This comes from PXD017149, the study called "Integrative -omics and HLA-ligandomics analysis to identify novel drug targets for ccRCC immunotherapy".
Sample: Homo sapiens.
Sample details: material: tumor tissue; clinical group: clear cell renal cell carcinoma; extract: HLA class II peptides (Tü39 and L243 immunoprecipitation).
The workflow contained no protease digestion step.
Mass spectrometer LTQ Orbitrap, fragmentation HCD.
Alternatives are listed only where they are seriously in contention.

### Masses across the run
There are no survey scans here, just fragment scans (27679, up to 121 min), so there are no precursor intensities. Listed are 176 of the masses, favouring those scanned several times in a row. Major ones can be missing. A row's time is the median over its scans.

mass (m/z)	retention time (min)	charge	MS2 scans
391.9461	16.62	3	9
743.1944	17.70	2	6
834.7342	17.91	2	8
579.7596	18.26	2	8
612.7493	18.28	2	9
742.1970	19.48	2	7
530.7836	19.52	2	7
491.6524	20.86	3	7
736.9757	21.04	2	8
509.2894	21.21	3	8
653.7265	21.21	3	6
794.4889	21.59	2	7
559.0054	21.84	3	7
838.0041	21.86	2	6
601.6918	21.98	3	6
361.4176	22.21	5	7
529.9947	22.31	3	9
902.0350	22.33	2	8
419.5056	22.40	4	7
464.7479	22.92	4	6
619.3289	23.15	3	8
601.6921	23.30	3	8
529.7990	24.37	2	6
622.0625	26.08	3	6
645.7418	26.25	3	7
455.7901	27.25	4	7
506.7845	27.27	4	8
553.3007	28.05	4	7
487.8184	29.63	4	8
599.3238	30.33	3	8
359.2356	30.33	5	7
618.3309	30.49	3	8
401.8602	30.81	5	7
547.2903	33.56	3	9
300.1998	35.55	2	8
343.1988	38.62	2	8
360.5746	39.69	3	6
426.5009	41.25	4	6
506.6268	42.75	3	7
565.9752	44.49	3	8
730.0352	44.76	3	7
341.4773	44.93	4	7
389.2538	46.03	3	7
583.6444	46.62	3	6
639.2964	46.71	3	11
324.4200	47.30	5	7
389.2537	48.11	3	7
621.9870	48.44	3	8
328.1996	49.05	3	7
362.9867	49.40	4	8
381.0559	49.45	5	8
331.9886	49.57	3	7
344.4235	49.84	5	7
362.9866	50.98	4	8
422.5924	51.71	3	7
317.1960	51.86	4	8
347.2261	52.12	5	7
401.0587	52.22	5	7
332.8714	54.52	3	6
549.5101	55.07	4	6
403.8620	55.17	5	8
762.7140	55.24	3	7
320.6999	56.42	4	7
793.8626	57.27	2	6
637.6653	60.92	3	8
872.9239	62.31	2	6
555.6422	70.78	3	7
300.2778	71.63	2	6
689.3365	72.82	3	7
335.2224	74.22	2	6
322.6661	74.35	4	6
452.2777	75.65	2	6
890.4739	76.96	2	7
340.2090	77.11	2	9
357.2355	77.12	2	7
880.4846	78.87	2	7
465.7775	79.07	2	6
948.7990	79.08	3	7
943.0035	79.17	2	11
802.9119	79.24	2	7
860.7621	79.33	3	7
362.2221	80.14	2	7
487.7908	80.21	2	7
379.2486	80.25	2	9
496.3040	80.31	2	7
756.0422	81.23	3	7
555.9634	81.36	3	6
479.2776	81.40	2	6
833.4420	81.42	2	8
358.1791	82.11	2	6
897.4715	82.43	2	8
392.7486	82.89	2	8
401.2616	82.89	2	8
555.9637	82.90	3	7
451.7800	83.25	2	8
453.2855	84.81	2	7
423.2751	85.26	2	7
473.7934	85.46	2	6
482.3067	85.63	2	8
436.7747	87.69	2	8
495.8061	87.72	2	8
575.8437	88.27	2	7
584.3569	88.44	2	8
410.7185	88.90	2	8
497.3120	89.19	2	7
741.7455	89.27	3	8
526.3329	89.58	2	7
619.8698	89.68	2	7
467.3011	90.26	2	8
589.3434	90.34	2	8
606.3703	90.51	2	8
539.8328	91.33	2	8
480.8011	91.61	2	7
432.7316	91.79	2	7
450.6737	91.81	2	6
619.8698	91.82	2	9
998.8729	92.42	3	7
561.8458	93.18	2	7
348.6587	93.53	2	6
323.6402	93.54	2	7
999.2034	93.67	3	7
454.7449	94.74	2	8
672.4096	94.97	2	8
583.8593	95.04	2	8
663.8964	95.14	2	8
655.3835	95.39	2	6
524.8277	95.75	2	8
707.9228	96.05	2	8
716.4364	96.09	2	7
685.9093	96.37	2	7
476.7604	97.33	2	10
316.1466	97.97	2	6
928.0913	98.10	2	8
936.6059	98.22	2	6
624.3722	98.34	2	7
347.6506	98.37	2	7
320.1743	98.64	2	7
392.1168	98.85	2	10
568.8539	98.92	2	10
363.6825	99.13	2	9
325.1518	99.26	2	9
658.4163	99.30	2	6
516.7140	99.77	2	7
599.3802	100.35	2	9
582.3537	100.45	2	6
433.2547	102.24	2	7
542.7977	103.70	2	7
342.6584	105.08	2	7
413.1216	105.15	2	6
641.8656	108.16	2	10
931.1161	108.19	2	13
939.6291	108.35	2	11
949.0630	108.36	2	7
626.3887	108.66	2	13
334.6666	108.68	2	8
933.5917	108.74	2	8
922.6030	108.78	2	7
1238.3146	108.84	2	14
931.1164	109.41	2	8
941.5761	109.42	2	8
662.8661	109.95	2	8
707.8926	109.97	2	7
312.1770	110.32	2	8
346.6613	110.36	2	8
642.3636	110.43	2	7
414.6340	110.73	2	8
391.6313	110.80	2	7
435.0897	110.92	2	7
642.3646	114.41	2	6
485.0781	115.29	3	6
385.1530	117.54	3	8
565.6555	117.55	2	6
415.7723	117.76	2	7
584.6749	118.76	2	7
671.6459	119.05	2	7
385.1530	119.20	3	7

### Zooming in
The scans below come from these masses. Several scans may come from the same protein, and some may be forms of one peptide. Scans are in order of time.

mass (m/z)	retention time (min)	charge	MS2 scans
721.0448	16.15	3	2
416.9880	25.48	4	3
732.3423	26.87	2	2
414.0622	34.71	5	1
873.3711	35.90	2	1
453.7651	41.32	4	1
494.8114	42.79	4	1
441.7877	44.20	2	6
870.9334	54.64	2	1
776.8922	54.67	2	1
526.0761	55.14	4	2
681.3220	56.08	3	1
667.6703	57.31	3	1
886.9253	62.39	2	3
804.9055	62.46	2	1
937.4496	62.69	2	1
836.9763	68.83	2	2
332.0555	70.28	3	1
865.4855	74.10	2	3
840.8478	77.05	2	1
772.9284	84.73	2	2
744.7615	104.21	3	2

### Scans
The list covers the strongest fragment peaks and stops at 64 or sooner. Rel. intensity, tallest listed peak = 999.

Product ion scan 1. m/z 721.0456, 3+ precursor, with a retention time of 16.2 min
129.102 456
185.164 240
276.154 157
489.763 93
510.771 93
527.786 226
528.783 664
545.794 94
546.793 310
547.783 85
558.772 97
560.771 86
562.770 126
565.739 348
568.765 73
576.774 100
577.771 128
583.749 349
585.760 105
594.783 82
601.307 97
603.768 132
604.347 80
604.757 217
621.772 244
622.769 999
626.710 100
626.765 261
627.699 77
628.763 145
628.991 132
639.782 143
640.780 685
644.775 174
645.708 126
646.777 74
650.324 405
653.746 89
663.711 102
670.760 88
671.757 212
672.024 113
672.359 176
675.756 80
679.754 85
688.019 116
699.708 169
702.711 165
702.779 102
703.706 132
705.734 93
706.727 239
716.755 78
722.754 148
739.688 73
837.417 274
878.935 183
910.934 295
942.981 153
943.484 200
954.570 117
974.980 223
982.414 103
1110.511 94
Putative IDs:
#1 VIKM[Oxidation]GVAAHKKSHEESHKE, probable
Marked peaks:
185.164: a2
276.154: y2
650.324: y17^3
688.019: y18^3
699.708: precursor-CH4SO^3
837.417: y15^2
878.935: y16-CH4SO^2
910.934: y16^2
942.981: y17-CH4SO^2
943.484: b17^2
974.980: y17^2
982.414: y8
1110.511: y9

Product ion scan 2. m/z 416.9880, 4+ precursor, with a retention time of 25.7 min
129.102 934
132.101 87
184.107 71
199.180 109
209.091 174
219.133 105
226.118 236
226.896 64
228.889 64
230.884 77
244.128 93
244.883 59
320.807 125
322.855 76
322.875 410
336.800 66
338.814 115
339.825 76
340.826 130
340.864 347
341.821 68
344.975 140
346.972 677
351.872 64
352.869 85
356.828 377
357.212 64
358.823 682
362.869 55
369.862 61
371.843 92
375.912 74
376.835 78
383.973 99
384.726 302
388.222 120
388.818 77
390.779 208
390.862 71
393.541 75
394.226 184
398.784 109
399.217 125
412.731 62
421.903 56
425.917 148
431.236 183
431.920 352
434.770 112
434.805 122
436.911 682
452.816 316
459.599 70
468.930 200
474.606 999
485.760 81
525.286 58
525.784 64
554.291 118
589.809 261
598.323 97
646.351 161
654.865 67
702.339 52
Putative IDs: no confident match

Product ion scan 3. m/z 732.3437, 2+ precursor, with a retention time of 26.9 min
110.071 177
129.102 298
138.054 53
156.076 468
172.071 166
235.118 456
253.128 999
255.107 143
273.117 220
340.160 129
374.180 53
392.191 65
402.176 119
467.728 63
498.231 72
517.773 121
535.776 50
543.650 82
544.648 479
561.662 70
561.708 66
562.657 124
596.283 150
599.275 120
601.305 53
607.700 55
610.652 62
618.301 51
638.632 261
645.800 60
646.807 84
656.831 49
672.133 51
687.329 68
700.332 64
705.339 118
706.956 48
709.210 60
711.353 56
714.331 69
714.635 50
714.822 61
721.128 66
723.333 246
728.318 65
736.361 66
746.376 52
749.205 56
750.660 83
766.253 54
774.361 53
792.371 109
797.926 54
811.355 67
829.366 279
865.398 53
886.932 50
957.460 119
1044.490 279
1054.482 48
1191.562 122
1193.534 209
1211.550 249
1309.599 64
Putative IDs:
#1 GNTFSKTETSASPH, confident
Marked peaks:
110.071: immonium H
156.076: y1
172.071: b2
235.118: y2-H2O
253.128: y2
255.107: b3-H2O
273.117: b3
340.160: y3
402.176: b4-H2O
498.231: y5
596.283: y11^2
599.275: y6
645.800: b13-H2O^2
646.807: y12^2
723.333: precursor-H2O^2
728.318: y7
736.361: b7
811.355: y8-H2O
829.366: y8
865.398: b8
957.460: y9
1044.490: y10
1191.562: y11
1193.534: b12-H2O
1211.550: b12

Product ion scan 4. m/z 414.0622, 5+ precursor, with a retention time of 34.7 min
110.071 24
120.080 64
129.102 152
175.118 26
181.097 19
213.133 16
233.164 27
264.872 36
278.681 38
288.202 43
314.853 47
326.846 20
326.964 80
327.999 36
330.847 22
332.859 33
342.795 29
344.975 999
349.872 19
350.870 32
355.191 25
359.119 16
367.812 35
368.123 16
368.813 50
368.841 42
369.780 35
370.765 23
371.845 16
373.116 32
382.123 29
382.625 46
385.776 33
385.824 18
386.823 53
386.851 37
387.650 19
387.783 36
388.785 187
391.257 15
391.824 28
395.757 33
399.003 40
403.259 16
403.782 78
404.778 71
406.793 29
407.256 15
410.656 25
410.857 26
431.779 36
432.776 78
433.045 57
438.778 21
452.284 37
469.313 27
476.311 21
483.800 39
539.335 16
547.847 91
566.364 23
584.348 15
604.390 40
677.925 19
Putative IDs:
#1 DKRALKFIKKRVGTHIR, probable
Marked peaks:
110.071: immonium H
120.080: immonium F
175.118: y1
213.133: y3^2
288.202: y2
403.259: y10^3
410.656: precursor-NH3^5
410.857: precursor-NH3^5 isotope
452.284: y11^3
483.800: y8^2
539.335: y9-NH3^2
547.847: y9^2
584.348: b5
604.390: y10^2
677.925: y11^2

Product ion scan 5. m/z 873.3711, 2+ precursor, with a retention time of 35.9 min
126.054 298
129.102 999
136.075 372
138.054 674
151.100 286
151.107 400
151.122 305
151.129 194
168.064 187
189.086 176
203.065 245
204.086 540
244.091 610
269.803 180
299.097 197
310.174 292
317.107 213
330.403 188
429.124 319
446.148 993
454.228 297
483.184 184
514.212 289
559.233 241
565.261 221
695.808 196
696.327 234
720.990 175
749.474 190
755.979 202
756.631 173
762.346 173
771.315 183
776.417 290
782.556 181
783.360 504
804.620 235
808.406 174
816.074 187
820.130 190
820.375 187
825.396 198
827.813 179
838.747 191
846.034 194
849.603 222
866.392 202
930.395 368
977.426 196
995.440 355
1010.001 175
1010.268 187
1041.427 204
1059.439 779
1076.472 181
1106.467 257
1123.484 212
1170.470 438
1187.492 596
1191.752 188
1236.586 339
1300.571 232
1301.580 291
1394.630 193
Putative IDs:
#1 SDNELQEM[Oxidation]SNQGSKY, confident
Marked peaks:
136.075: immonium Y
203.065: b2
299.097: b3-H2O
310.174: y2
317.107: b3
429.124: b4-NH3
446.148: b4
454.228: y4
559.233: b5
565.261: y5-NH3
696.327: y6
783.360: y7
866.392: y8-CH4SO
930.395: y8
995.440: y9-CH4SO
1041.427: y9-H2O
1059.439: y9
1170.470: y10-NH3
1187.492: y10
1300.571: y11
1301.580: y11 isotope

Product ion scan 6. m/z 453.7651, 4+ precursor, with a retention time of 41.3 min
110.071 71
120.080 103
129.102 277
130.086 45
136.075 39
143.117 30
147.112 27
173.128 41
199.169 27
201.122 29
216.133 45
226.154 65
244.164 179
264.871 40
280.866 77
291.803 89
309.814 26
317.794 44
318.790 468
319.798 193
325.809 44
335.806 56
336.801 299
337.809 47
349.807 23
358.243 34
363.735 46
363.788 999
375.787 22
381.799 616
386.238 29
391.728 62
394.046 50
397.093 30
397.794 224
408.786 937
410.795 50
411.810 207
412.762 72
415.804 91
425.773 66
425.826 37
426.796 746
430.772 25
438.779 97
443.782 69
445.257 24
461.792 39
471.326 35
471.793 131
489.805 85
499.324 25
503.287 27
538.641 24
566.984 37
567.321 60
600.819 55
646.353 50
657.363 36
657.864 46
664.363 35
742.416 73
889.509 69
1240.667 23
Putative IDs:
#1 ISKGILSSHPKYGSIPK, probable
Marked peaks:
110.071: immonium H
129.102: y1-H2O
130.086: y1-NH3
136.075: immonium Y
147.112: y1
173.128: a2
201.122: b2
226.154: y2-H2O
244.164: y2
358.243: a4
386.238: b4
445.257: y8^2
471.326: a5
499.324: b5
566.984: y16^3
567.321: y16^3 isotope
600.819: y11^2
646.353: y6-H2O
657.363: y12^2
657.864: y12^2 isotope
664.363: y6
742.416: y14^2
889.509: y8

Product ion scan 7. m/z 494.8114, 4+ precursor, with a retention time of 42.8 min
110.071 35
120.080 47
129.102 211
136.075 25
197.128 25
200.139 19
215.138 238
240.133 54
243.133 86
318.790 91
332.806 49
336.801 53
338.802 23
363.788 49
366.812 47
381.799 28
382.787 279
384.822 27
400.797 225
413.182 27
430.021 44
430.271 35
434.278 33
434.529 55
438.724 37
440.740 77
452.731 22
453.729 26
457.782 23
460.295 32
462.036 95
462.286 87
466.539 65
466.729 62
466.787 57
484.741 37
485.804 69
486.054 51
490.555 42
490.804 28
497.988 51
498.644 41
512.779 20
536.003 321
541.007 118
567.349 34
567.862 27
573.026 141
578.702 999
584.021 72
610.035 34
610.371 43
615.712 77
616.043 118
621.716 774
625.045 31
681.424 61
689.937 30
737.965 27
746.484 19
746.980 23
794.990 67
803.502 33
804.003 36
Putative IDs:
#1 LEKNINIVRKRLNRPL, probable
Marked peaks:
215.138: a2
243.133: b2
434.278: y14^4
434.529: y14^4 isotope
460.295: y11^3
466.539: y15^4
466.787: y15^4 isotope
490.555: precursor-NH3^4
490.804: precursor-NH3^4 isotope
497.988: y12^3
536.003: y13^3
567.862: y9-NH3^2
578.702: y14^3
615.712: b15^3
616.043: b15^3 isotope
621.716: y15^3
681.424: y11-NH3^2
689.937: y11^2
737.965: y12-NH3^2
746.484: y12^2
746.980: y12^2 isotope
794.990: y13-NH3^2
803.502: y13^2
804.003: y13^2 isotope

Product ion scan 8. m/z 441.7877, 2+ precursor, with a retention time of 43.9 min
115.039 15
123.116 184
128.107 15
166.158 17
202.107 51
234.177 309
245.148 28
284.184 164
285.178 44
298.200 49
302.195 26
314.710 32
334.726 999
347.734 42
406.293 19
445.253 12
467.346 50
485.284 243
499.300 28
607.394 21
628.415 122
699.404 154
Putative IDs: no reliable match

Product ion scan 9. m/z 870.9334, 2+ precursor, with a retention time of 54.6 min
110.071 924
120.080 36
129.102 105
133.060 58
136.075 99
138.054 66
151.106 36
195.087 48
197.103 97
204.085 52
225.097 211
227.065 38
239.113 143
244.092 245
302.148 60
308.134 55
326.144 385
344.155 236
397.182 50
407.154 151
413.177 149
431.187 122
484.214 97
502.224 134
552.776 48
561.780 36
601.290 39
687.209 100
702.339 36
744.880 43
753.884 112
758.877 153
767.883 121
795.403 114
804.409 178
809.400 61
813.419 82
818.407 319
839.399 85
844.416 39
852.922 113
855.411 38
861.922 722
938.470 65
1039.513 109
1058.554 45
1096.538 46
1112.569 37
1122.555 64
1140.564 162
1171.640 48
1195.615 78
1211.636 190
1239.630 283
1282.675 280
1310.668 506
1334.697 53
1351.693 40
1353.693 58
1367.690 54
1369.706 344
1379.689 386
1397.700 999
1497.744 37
Putative IDs:
#1 DQYYLRVTTVASHTS, confident
Marked peaks:
110.071: immonium H
136.075: immonium Y
197.103: internal SH-CO
225.097: internal SH
227.065: b2-NH3
239.113: internal HT
244.092: b2
326.144: y3-H2O
344.155: y3
397.182: internal ASHT
407.154: b3
413.177: y4-H2O
431.187: y4
484.214: y5-H2O
502.224: y5
561.780: b9-H2O^2
601.290: y6
702.339: y7
758.877: b13-H2O^2
767.883: b13^2
804.409: y14-H2O^2
809.400: b14-H2O^2
813.419: y14^2
818.407: b14^2
839.399: b6
861.922: precursor-H2O^2
938.470: b7
1039.513: b8
1058.554: y10
1112.569: a9
1122.555: b9-H2O
1140.564: b9
1171.640: y11
1211.636: a10
1239.630: b10
1282.675: a11
1310.668: b11
1334.697: y12
1369.706: a12
1379.689: b12-H2O
1397.700: b12

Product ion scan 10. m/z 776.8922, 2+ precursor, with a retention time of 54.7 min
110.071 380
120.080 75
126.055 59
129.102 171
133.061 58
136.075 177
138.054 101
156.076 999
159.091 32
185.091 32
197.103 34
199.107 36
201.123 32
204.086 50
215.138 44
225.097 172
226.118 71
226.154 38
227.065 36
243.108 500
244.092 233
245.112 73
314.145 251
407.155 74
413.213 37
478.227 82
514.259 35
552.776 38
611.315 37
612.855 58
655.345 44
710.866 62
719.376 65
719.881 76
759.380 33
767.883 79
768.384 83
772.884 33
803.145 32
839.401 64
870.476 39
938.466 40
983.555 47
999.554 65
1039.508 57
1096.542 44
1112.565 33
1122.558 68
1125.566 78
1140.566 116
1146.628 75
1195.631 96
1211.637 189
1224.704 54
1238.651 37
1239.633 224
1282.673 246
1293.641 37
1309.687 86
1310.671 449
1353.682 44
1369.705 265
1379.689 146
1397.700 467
Relative to scan 9, the neutral mass is about 188.08 Da lighter. The peaks in common include scan 9's b3, b6, b7, b8, b9, b10, b11 and b12. Moved by the same mass: scan 9's y3 to 156.076 (y1 here), y4 to 243.108 (y2 here), y5 to 314.145 (y3 here), y6 to 413.213 (y4 here), y7 to 514.259 (y5 here).
Putative IDs:
#1 DQYYLRVTTVASH, confident
Marked peaks:
110.071: immonium H
136.075: immonium Y
156.076: y1
201.123: internal VT
225.097: y2-H2O
227.065: b2-NH3
243.108: y2
244.092: b2
314.145: y3
407.155: b3
413.213: y4
514.259: y5
611.315: b10-H2O^2
655.345: y11^2
710.866: y12-NH3^2
719.376: y12^2
719.881: y12^2 isotope
767.883: precursor-H2O^2
768.384: precursor-H2O^2 isotope
839.401: b6
870.476: y8
938.466: b7
983.555: y9
1039.508: b8
1112.565: a9
1122.558: b9-H2O
1140.566: b9
1146.628: y10
1211.637: a10
1239.633: b10
1282.673: a11
1293.641: b11-NH3
1309.687: y11
1310.671: b11
1369.705: a12
1379.689: b12-H2O
1397.700: b12

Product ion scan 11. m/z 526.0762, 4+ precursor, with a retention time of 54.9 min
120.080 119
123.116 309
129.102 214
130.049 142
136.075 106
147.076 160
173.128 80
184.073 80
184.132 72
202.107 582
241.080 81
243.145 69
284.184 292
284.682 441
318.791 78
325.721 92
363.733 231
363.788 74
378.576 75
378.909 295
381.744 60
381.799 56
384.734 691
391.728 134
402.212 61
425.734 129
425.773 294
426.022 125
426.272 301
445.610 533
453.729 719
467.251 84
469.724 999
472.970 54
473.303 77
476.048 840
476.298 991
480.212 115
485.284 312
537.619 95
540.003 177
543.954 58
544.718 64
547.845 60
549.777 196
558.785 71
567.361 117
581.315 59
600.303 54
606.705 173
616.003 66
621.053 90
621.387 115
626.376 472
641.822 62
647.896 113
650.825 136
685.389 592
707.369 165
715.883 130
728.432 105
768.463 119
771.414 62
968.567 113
Putative IDs: not identified

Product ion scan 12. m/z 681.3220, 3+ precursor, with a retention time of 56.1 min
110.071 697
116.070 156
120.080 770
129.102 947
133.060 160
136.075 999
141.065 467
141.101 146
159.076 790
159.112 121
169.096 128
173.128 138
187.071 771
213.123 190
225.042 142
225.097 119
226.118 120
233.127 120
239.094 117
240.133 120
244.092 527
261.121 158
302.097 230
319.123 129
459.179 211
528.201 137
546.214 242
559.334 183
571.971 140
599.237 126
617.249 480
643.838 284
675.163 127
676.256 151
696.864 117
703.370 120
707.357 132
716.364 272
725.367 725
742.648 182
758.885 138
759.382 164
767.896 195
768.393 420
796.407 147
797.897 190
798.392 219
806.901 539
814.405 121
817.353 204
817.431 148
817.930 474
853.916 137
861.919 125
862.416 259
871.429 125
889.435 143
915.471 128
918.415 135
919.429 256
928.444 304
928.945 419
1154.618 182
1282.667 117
Putative IDs:
#1 GEDQYYLRVTTVASHTSD, confident
Marked peaks:
110.071: immonium H
136.075: immonium Y
159.076: a2
187.071: b2
225.097: internal SH
244.092: internal DQ
302.097: b3
459.179: y4
528.201: y5-H2O
546.214: y5
599.237: y6-H2O
617.249: y6
643.838: y12^2
716.364: y13-H2O^2
725.367: y13^2
797.897: y14-H2O^2
798.392: y14-NH3^2
806.901: y14^2
861.919: y15-H2O^2
862.416: y15-NH3^2
918.415: y9
919.429: y16-H2O^2
928.444: y16^2
928.945: y16^2 isotope

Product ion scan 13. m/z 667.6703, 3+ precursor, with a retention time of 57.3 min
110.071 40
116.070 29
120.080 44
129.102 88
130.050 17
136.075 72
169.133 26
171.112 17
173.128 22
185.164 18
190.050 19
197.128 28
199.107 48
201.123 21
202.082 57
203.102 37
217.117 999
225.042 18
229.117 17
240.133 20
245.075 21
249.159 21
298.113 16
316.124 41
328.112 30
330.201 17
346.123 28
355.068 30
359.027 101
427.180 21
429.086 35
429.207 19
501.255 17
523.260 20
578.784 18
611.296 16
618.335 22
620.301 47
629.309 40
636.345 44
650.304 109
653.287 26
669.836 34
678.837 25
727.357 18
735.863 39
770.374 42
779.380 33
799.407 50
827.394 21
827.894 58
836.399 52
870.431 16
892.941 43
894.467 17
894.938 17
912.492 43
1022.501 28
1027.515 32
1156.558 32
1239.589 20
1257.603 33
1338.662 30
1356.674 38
Putative IDs:
#1 EKHQLYIDETVNSNIPT, confident
Marked peaks:
110.071: immonium H
136.075: immonium Y
173.128: internal TV-CO
199.107: y2-H2O
201.123: internal TV
202.082: internal NS
217.117: y2
229.117: internal ID
240.133: b2-H2O
245.075: internal DE
298.113: internal NSN-H2O
316.124: internal NSN
328.112: internal DET-H2O
330.201: y3
346.123: internal DET
429.207: internal NSNI
523.260: b4
578.784: b9^2
618.335: b5-H2O
620.301: b10-H2O^2
629.309: b10^2
636.345: b5
669.836: b11-H2O^2
678.837: b11^2
727.357: y7-NH3
735.863: b12^2
770.374: b13-H2O^2
779.380: b13^2
799.407: b6
827.394: b14-H2O^2
827.894: b14-NH3^2
836.399: b14^2
892.941: b15^2
912.492: b7
1027.515: b8
1156.558: b9
1239.589: b10-H2O
1257.603: b10
1338.662: b11-H2O
1356.674: b11

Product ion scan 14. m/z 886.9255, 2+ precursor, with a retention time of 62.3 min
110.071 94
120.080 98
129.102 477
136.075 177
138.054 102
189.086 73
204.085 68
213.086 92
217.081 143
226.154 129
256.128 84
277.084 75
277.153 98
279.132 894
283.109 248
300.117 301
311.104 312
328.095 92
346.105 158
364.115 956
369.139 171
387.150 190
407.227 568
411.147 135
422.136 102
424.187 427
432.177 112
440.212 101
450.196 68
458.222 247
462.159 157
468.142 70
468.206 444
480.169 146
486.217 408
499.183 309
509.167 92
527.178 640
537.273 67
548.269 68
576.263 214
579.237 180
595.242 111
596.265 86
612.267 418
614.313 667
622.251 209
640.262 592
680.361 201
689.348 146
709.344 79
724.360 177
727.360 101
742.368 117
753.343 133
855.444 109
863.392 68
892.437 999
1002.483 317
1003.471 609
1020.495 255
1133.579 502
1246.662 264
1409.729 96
Putative IDs:
#1 SEM[Oxidation]YLIQPDSSVKPY, confident
Marked peaks:
136.075: immonium Y
189.086: a2
213.086: internal PD
217.081: b2
226.154: internal KP
277.084: internal EM[Oxidation]
277.153: internal YL
279.132: y2
283.109: internal M[Oxidation]Y-CO
300.117: b3-CH4SO
311.104: internal M[Oxidation]Y
346.105: b3-H2O
364.115: b3
387.150: internal PDSS
407.227: y3
424.187: internal M[Oxidation]YL
486.217: internal PDSSV
499.183: a4
509.167: b4-H2O
527.178: b4
537.273: internal M[Oxidation]YLI
576.263: b5-CH4SO
612.267: a5
614.313: internal PDSSVK
622.251: b5-H2O
640.262: b5
680.361: y6
689.348: b6-CH4SO
753.343: b6
863.392: b7-H2O
892.437: y8
1002.483: y9-H2O
1003.471: y9-NH3
1020.495: y9
1133.579: y10
1246.662: y11
1409.729: y12

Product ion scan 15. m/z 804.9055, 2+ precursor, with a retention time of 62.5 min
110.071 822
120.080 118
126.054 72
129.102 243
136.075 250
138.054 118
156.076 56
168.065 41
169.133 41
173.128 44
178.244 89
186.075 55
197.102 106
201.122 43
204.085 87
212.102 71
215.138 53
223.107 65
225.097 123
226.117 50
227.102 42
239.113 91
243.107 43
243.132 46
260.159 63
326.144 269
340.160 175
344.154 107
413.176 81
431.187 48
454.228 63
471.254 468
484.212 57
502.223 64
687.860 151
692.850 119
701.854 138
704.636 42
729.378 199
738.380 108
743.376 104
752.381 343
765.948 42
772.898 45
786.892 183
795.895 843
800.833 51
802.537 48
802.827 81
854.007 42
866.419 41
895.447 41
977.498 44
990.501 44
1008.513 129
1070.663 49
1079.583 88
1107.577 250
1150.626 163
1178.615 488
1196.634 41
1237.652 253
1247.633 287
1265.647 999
Relative to scan 9, this peptide measures about 132.06 Da lighter. Recurring here: that scan's y3, y4 and y5. Moved by the same mass, divided by the ion's charge: scan 9's b9 to 1008.513 (b8 here), b10 to 1107.577 (b9 here), b11 to 1178.615 (b10 here), b12 to 1265.647 (b11 here), b13^2 to 701.854 (b12^2 here).
Putative IDs:
#1 [Gln->pyro-Glu]-QYYLRVTTVASHTS, probable
Marked peaks:
110.071: immonium H
136.075: immonium Y
173.128: internal VT-CO
197.102: internal SH-CO
201.122: internal VT
225.097: internal SH
239.113: internal HT
326.144: y3-H2O
344.154: y3
413.176: y4-H2O
431.187: y4
484.212: y5-H2O
502.223: y5
692.850: b12-H2O^2
701.854: b12^2
743.376: b13-H2O^2
752.381: b13^2
795.895: precursor-H2O^2
990.501: b8-H2O
1008.513: b8
1079.583: a9
1107.577: b9
1150.626: a10
1178.615: b10
1237.652: a11
1247.633: b11-H2O
1265.647: b11

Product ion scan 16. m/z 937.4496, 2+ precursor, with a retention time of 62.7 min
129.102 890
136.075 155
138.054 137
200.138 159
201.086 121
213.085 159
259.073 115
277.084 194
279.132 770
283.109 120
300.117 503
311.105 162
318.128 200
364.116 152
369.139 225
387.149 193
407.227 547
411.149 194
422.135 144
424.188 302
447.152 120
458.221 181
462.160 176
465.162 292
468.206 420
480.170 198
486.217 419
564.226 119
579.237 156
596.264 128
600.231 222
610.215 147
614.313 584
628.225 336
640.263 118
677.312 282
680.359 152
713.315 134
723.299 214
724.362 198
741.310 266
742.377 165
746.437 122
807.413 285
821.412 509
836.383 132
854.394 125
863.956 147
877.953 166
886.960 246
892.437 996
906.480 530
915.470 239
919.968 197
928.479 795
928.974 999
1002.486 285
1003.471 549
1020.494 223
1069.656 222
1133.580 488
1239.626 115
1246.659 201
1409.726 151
Against scan 14, the neutral mass is about 101.05 Da heavier. Recurring here: scan 14's y2, y3, y6, y8, y9, y10, y11 and y12. Shifted by that mass: scan 14's b2 to 318.128 (b3 here), b3 to 465.162 (b4 here), b4 to 628.225 (b5 here), b5 to 741.310 (b6 here), b6 to 854.394 (b7 here).
Putative IDs:
#1 TSEM[Oxidation]YLIQPDSSVKPY, confident
Marked peaks:
136.075: immonium Y
279.132: y2
300.117: b3-H2O
318.128: b3
364.116: internal SEM[Oxidation]
387.149: internal PDSS
407.227: y3
424.188: internal M[Oxidation]YL
447.152: b4-H2O
465.162: b4
486.217: internal PDSSV
564.226: b5-CH4SO
600.231: a5
610.215: b5-H2O
614.313: internal PDSSVK
628.225: b5
677.312: b6-CH4SO
680.359: y6
713.315: a6
723.299: b6-H2O
741.310: b6
836.383: b7-H2O
854.394: b7
892.437: y8
1002.486: y9-H2O
1003.471: y9-NH3
1020.494: y9
1133.580: y10
1246.659: y11
1409.726: y12

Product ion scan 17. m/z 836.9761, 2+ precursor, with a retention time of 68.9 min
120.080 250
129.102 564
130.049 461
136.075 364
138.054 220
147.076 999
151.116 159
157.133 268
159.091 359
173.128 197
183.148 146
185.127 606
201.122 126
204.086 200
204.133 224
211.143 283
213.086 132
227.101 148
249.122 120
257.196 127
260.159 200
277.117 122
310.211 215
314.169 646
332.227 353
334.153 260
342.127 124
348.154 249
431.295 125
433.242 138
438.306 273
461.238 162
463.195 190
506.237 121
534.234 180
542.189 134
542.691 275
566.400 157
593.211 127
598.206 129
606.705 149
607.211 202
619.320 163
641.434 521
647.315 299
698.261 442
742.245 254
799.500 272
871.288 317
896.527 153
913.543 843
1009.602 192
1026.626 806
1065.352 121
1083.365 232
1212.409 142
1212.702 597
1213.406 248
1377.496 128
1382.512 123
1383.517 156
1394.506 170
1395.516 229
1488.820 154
Putative IDs:
#1 IAEFWINGTPLVKKG, confident
Marked peaks:
120.080: immonium F
157.133: a2
159.091: immonium W
183.148: internal PL-CO
185.127: b2
204.133: y2
211.143: internal PL
249.122: internal EF-CO
257.196: internal KK
277.117: internal EF
310.211: internal PLV
314.169: b3
332.227: y3
334.153: internal FW
348.154: internal AEF
431.295: y4
433.242: a4
438.306: internal PLVK
461.238: b4
463.195: internal EFW
534.234: internal AEFW
566.400: internal PLVKK
619.320: a5
641.434: y6
647.315: b5
799.500: y8
913.543: y9
1009.602: y10-NH3
1026.626: y10
1212.702: y11
1488.820: y13

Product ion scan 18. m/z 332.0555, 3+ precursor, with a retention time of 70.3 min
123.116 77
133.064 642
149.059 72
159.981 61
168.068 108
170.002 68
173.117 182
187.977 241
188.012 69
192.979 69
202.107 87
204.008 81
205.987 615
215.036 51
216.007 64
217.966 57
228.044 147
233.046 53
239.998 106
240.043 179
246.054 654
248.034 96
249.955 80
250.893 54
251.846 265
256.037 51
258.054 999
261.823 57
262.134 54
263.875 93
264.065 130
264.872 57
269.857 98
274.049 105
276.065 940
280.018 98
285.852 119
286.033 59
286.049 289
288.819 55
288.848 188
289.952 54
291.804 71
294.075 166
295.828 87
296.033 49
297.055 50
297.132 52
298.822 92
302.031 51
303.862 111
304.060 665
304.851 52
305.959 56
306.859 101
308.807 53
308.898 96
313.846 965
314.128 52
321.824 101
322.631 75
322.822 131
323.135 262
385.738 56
Putative IDs: unidentified

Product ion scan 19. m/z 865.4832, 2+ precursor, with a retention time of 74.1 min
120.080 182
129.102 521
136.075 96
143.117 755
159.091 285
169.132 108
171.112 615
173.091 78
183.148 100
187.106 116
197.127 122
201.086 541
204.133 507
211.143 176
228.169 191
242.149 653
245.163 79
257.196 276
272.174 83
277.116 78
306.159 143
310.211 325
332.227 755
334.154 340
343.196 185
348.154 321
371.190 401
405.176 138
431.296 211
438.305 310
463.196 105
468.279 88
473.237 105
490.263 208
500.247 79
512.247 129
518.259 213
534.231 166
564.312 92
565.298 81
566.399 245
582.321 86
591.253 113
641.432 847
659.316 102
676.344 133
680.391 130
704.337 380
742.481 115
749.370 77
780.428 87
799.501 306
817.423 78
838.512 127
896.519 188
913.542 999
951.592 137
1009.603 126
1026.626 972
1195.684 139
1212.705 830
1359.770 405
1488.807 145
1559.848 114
Against scan 17, this peptide measures about 57.01 Da heavier. Recurring here: scan 17's y3, y4, y6, y8, y9, y10, y11 and y13. Shifted by that mass: scan 17's b2 to 242.149 (b3 here), b3 to 371.190 (b4 here), b4 to 518.259 (b5 here), b5 to 704.337 (b6 here).
Putative IDs:
#1 GIAEFWINGTPLVKKG, confident
Marked peaks:
120.080: immonium F
143.117: a2
159.091: immonium W
171.112: b2
173.091: internal AE-CO
183.148: internal PL-CO
187.106: y2-NH3
201.086: internal AE
204.133: y2
211.143: internal PL
228.169: internal VK
242.149: b3
257.196: internal KK
277.116: internal EF
306.159: internal FW-CO
310.211: internal PLV
332.227: y3
334.154: internal FW
343.196: a4
348.154: internal AEF
371.190: b4
431.296: y4
438.305: internal PLVK
463.196: internal EFW
490.263: a5
500.247: b5-H2O
518.259: b5
534.231: internal AEFW
566.399: internal PLVKK
641.432: y6
676.344: a6
680.391: y12^2
704.337: b6
742.481: y7
780.428: y14^2
799.501: y8
817.423: b7
896.519: y9-NH3
913.542: y9
1009.603: y10-NH3
1026.626: y10
1195.684: y11-NH3
1212.705: y11
1359.770: y12
1488.807: y13
1559.848: y14

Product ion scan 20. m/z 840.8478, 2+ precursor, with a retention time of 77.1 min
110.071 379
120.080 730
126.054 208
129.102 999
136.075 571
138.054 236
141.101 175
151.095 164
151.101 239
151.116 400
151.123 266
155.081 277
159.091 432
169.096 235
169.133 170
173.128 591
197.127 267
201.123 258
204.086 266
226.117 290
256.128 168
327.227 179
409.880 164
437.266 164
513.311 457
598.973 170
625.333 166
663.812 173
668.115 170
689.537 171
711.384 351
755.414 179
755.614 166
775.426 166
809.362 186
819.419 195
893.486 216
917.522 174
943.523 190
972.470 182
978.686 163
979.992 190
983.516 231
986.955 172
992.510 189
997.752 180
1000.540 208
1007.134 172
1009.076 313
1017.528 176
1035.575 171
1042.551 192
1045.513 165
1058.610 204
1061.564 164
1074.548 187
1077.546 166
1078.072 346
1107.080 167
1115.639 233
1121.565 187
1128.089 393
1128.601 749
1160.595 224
Putative IDs: unidentified

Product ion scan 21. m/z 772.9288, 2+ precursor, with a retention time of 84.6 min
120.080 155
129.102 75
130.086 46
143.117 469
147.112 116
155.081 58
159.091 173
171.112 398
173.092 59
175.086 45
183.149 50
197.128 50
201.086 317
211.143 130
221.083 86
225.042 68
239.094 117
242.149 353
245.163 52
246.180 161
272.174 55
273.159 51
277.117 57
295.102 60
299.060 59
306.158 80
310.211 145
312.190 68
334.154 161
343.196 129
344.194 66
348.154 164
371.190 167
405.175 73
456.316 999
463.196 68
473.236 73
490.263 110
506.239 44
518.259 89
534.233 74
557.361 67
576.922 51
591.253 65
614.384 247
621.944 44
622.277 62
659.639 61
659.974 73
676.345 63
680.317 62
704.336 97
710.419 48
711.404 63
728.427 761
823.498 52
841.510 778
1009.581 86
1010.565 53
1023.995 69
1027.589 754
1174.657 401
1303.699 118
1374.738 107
Relative to scan 19, this peptide measures about 185.11 Da lighter. The peaks in common include scan 19's b2, b3, b4, b5 and b6. Moved by the same mass: that scan's y4 to 246.180 (y2 here), y6 to 456.316 (y4 here), y7 to 557.361 (y5 here), y8 to 614.384 (y6 here), y9 to 728.427 (y7 here).
Putative IDs:
#1 GIAEFWINGTPLVK, confident
Marked peaks:
120.080: immonium F
129.102: y1-H2O
130.086: y1-NH3
143.117: a2
147.112: y1
159.091: immonium W
171.112: b2
173.092: internal AE-CO
183.149: internal PL-CO
201.086: internal AE
211.143: internal PL
242.149: b3
246.180: y2
277.117: internal EF
306.158: internal FW-CO
310.211: internal PLV
312.190: internal TPL
334.154: internal FW
343.196: a4
348.154: internal AEF
371.190: b4
456.316: y4
463.196: internal EFW
490.263: a5
518.259: b5
534.233: internal AEFW
557.361: y5
614.384: y6
676.345: a6
704.336: b6
710.419: y7-H2O
711.404: y7-NH3
728.427: y7
823.498: y8-H2O
841.510: y8
1009.581: y9-H2O
1010.565: y9-NH3
1027.589: y9
1174.657: y10
1303.699: y11
1374.738: y12

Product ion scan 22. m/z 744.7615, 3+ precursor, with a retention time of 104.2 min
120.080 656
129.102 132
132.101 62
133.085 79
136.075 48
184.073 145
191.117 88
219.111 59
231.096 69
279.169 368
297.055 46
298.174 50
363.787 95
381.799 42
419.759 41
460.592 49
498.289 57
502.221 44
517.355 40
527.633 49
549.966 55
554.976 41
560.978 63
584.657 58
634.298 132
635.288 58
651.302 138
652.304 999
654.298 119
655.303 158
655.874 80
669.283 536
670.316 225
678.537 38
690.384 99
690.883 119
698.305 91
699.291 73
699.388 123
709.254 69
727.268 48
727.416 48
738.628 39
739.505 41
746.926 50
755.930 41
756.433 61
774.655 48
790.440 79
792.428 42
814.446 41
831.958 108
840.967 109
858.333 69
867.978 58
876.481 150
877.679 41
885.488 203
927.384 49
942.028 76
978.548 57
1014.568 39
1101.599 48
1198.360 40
Putative IDs:
#1 KAPDKNVIFSPLSISTALAFL, probable
Marked peaks:
120.080: immonium F
132.101: y1
279.169: y2
298.174: internal SPL
498.289: b9-H2O^2
655.874: b12^2
690.384: b13-H2O^2
690.883: b13-H2O^2 isotope
699.388: b13^2
746.926: b14-H2O^2
755.930: b14^2
756.433: b14^2 isotope
790.440: b15-H2O^2
840.967: b16-H2O^2
876.481: b17-H2O^2
885.488: b17^2
942.028: b18^2

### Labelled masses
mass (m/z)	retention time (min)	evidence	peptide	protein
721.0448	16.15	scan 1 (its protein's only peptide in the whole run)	VIKM[Oxidation]GVAAHKKSHEESHKE	S100A8 (rests on one peptide)
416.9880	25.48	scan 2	unknown	-
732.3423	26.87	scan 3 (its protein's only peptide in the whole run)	GNTFSKTETSASPH	HCK (rests on one peptide)
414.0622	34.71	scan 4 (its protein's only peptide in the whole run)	DKRALKFIKKRVGTHIR	RPL36 (rests on one peptide)
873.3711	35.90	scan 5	SDNELQEM[Oxidation]SNQGSKY	CLU
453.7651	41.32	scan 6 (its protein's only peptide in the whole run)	ISKGILSSHPKYGSIPK	OCIAD1 (rests on one peptide)
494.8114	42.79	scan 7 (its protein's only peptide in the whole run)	LEKNINIVRKRLNRPL	ACO2 (rests on one peptide)
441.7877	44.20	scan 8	unknown	-
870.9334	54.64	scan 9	DQYYLRVTTVASHTS	CLU
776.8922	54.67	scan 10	DQYYLRVTTVASH	CLU
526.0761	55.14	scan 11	unknown	-
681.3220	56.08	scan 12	GEDQYYLRVTTVASHTSD	CLU
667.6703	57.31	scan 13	EKHQLYIDETVNSNIPT	FGB
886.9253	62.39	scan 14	SEM[Oxidation]YLIQPDSSVKPY	FGB
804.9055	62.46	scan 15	[Gln->pyro-Glu]-QYYLRVTTVASHTS	CLU
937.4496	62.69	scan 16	TSEM[Oxidation]YLIQPDSSVKPY	FGB
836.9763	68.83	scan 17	IAEFWINGTPLVKKG	APCS
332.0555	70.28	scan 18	unknown	-
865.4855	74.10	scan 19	GIAEFWINGTPLVKKG	APCS
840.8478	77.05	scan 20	unknown	-
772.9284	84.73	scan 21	GIAEFWINGTPLVK	APCS
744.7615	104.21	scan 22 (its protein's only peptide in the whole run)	KAPDKNVIFSPLSISTALAFL	SERPINA3 (rests on one peptide)

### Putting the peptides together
- Scans 5, 9, 10, 12 and 15: 5 peptides of Clusterin (CLU, P10909). These scans cover residues 27-41 and 378-395 of its 449 residues.
- Scans 13, 14 and 16: 3 peptides of Fibrinogen beta chain (FGB, P02675). These scans cover residues 177-193 and 251-266 of its 491 residues.
- Scans 17, 19 and 21: 3 peptides of Serum amyloid P-component (APCS, P02743). These scans cover residues 122-137 of its 223 residues.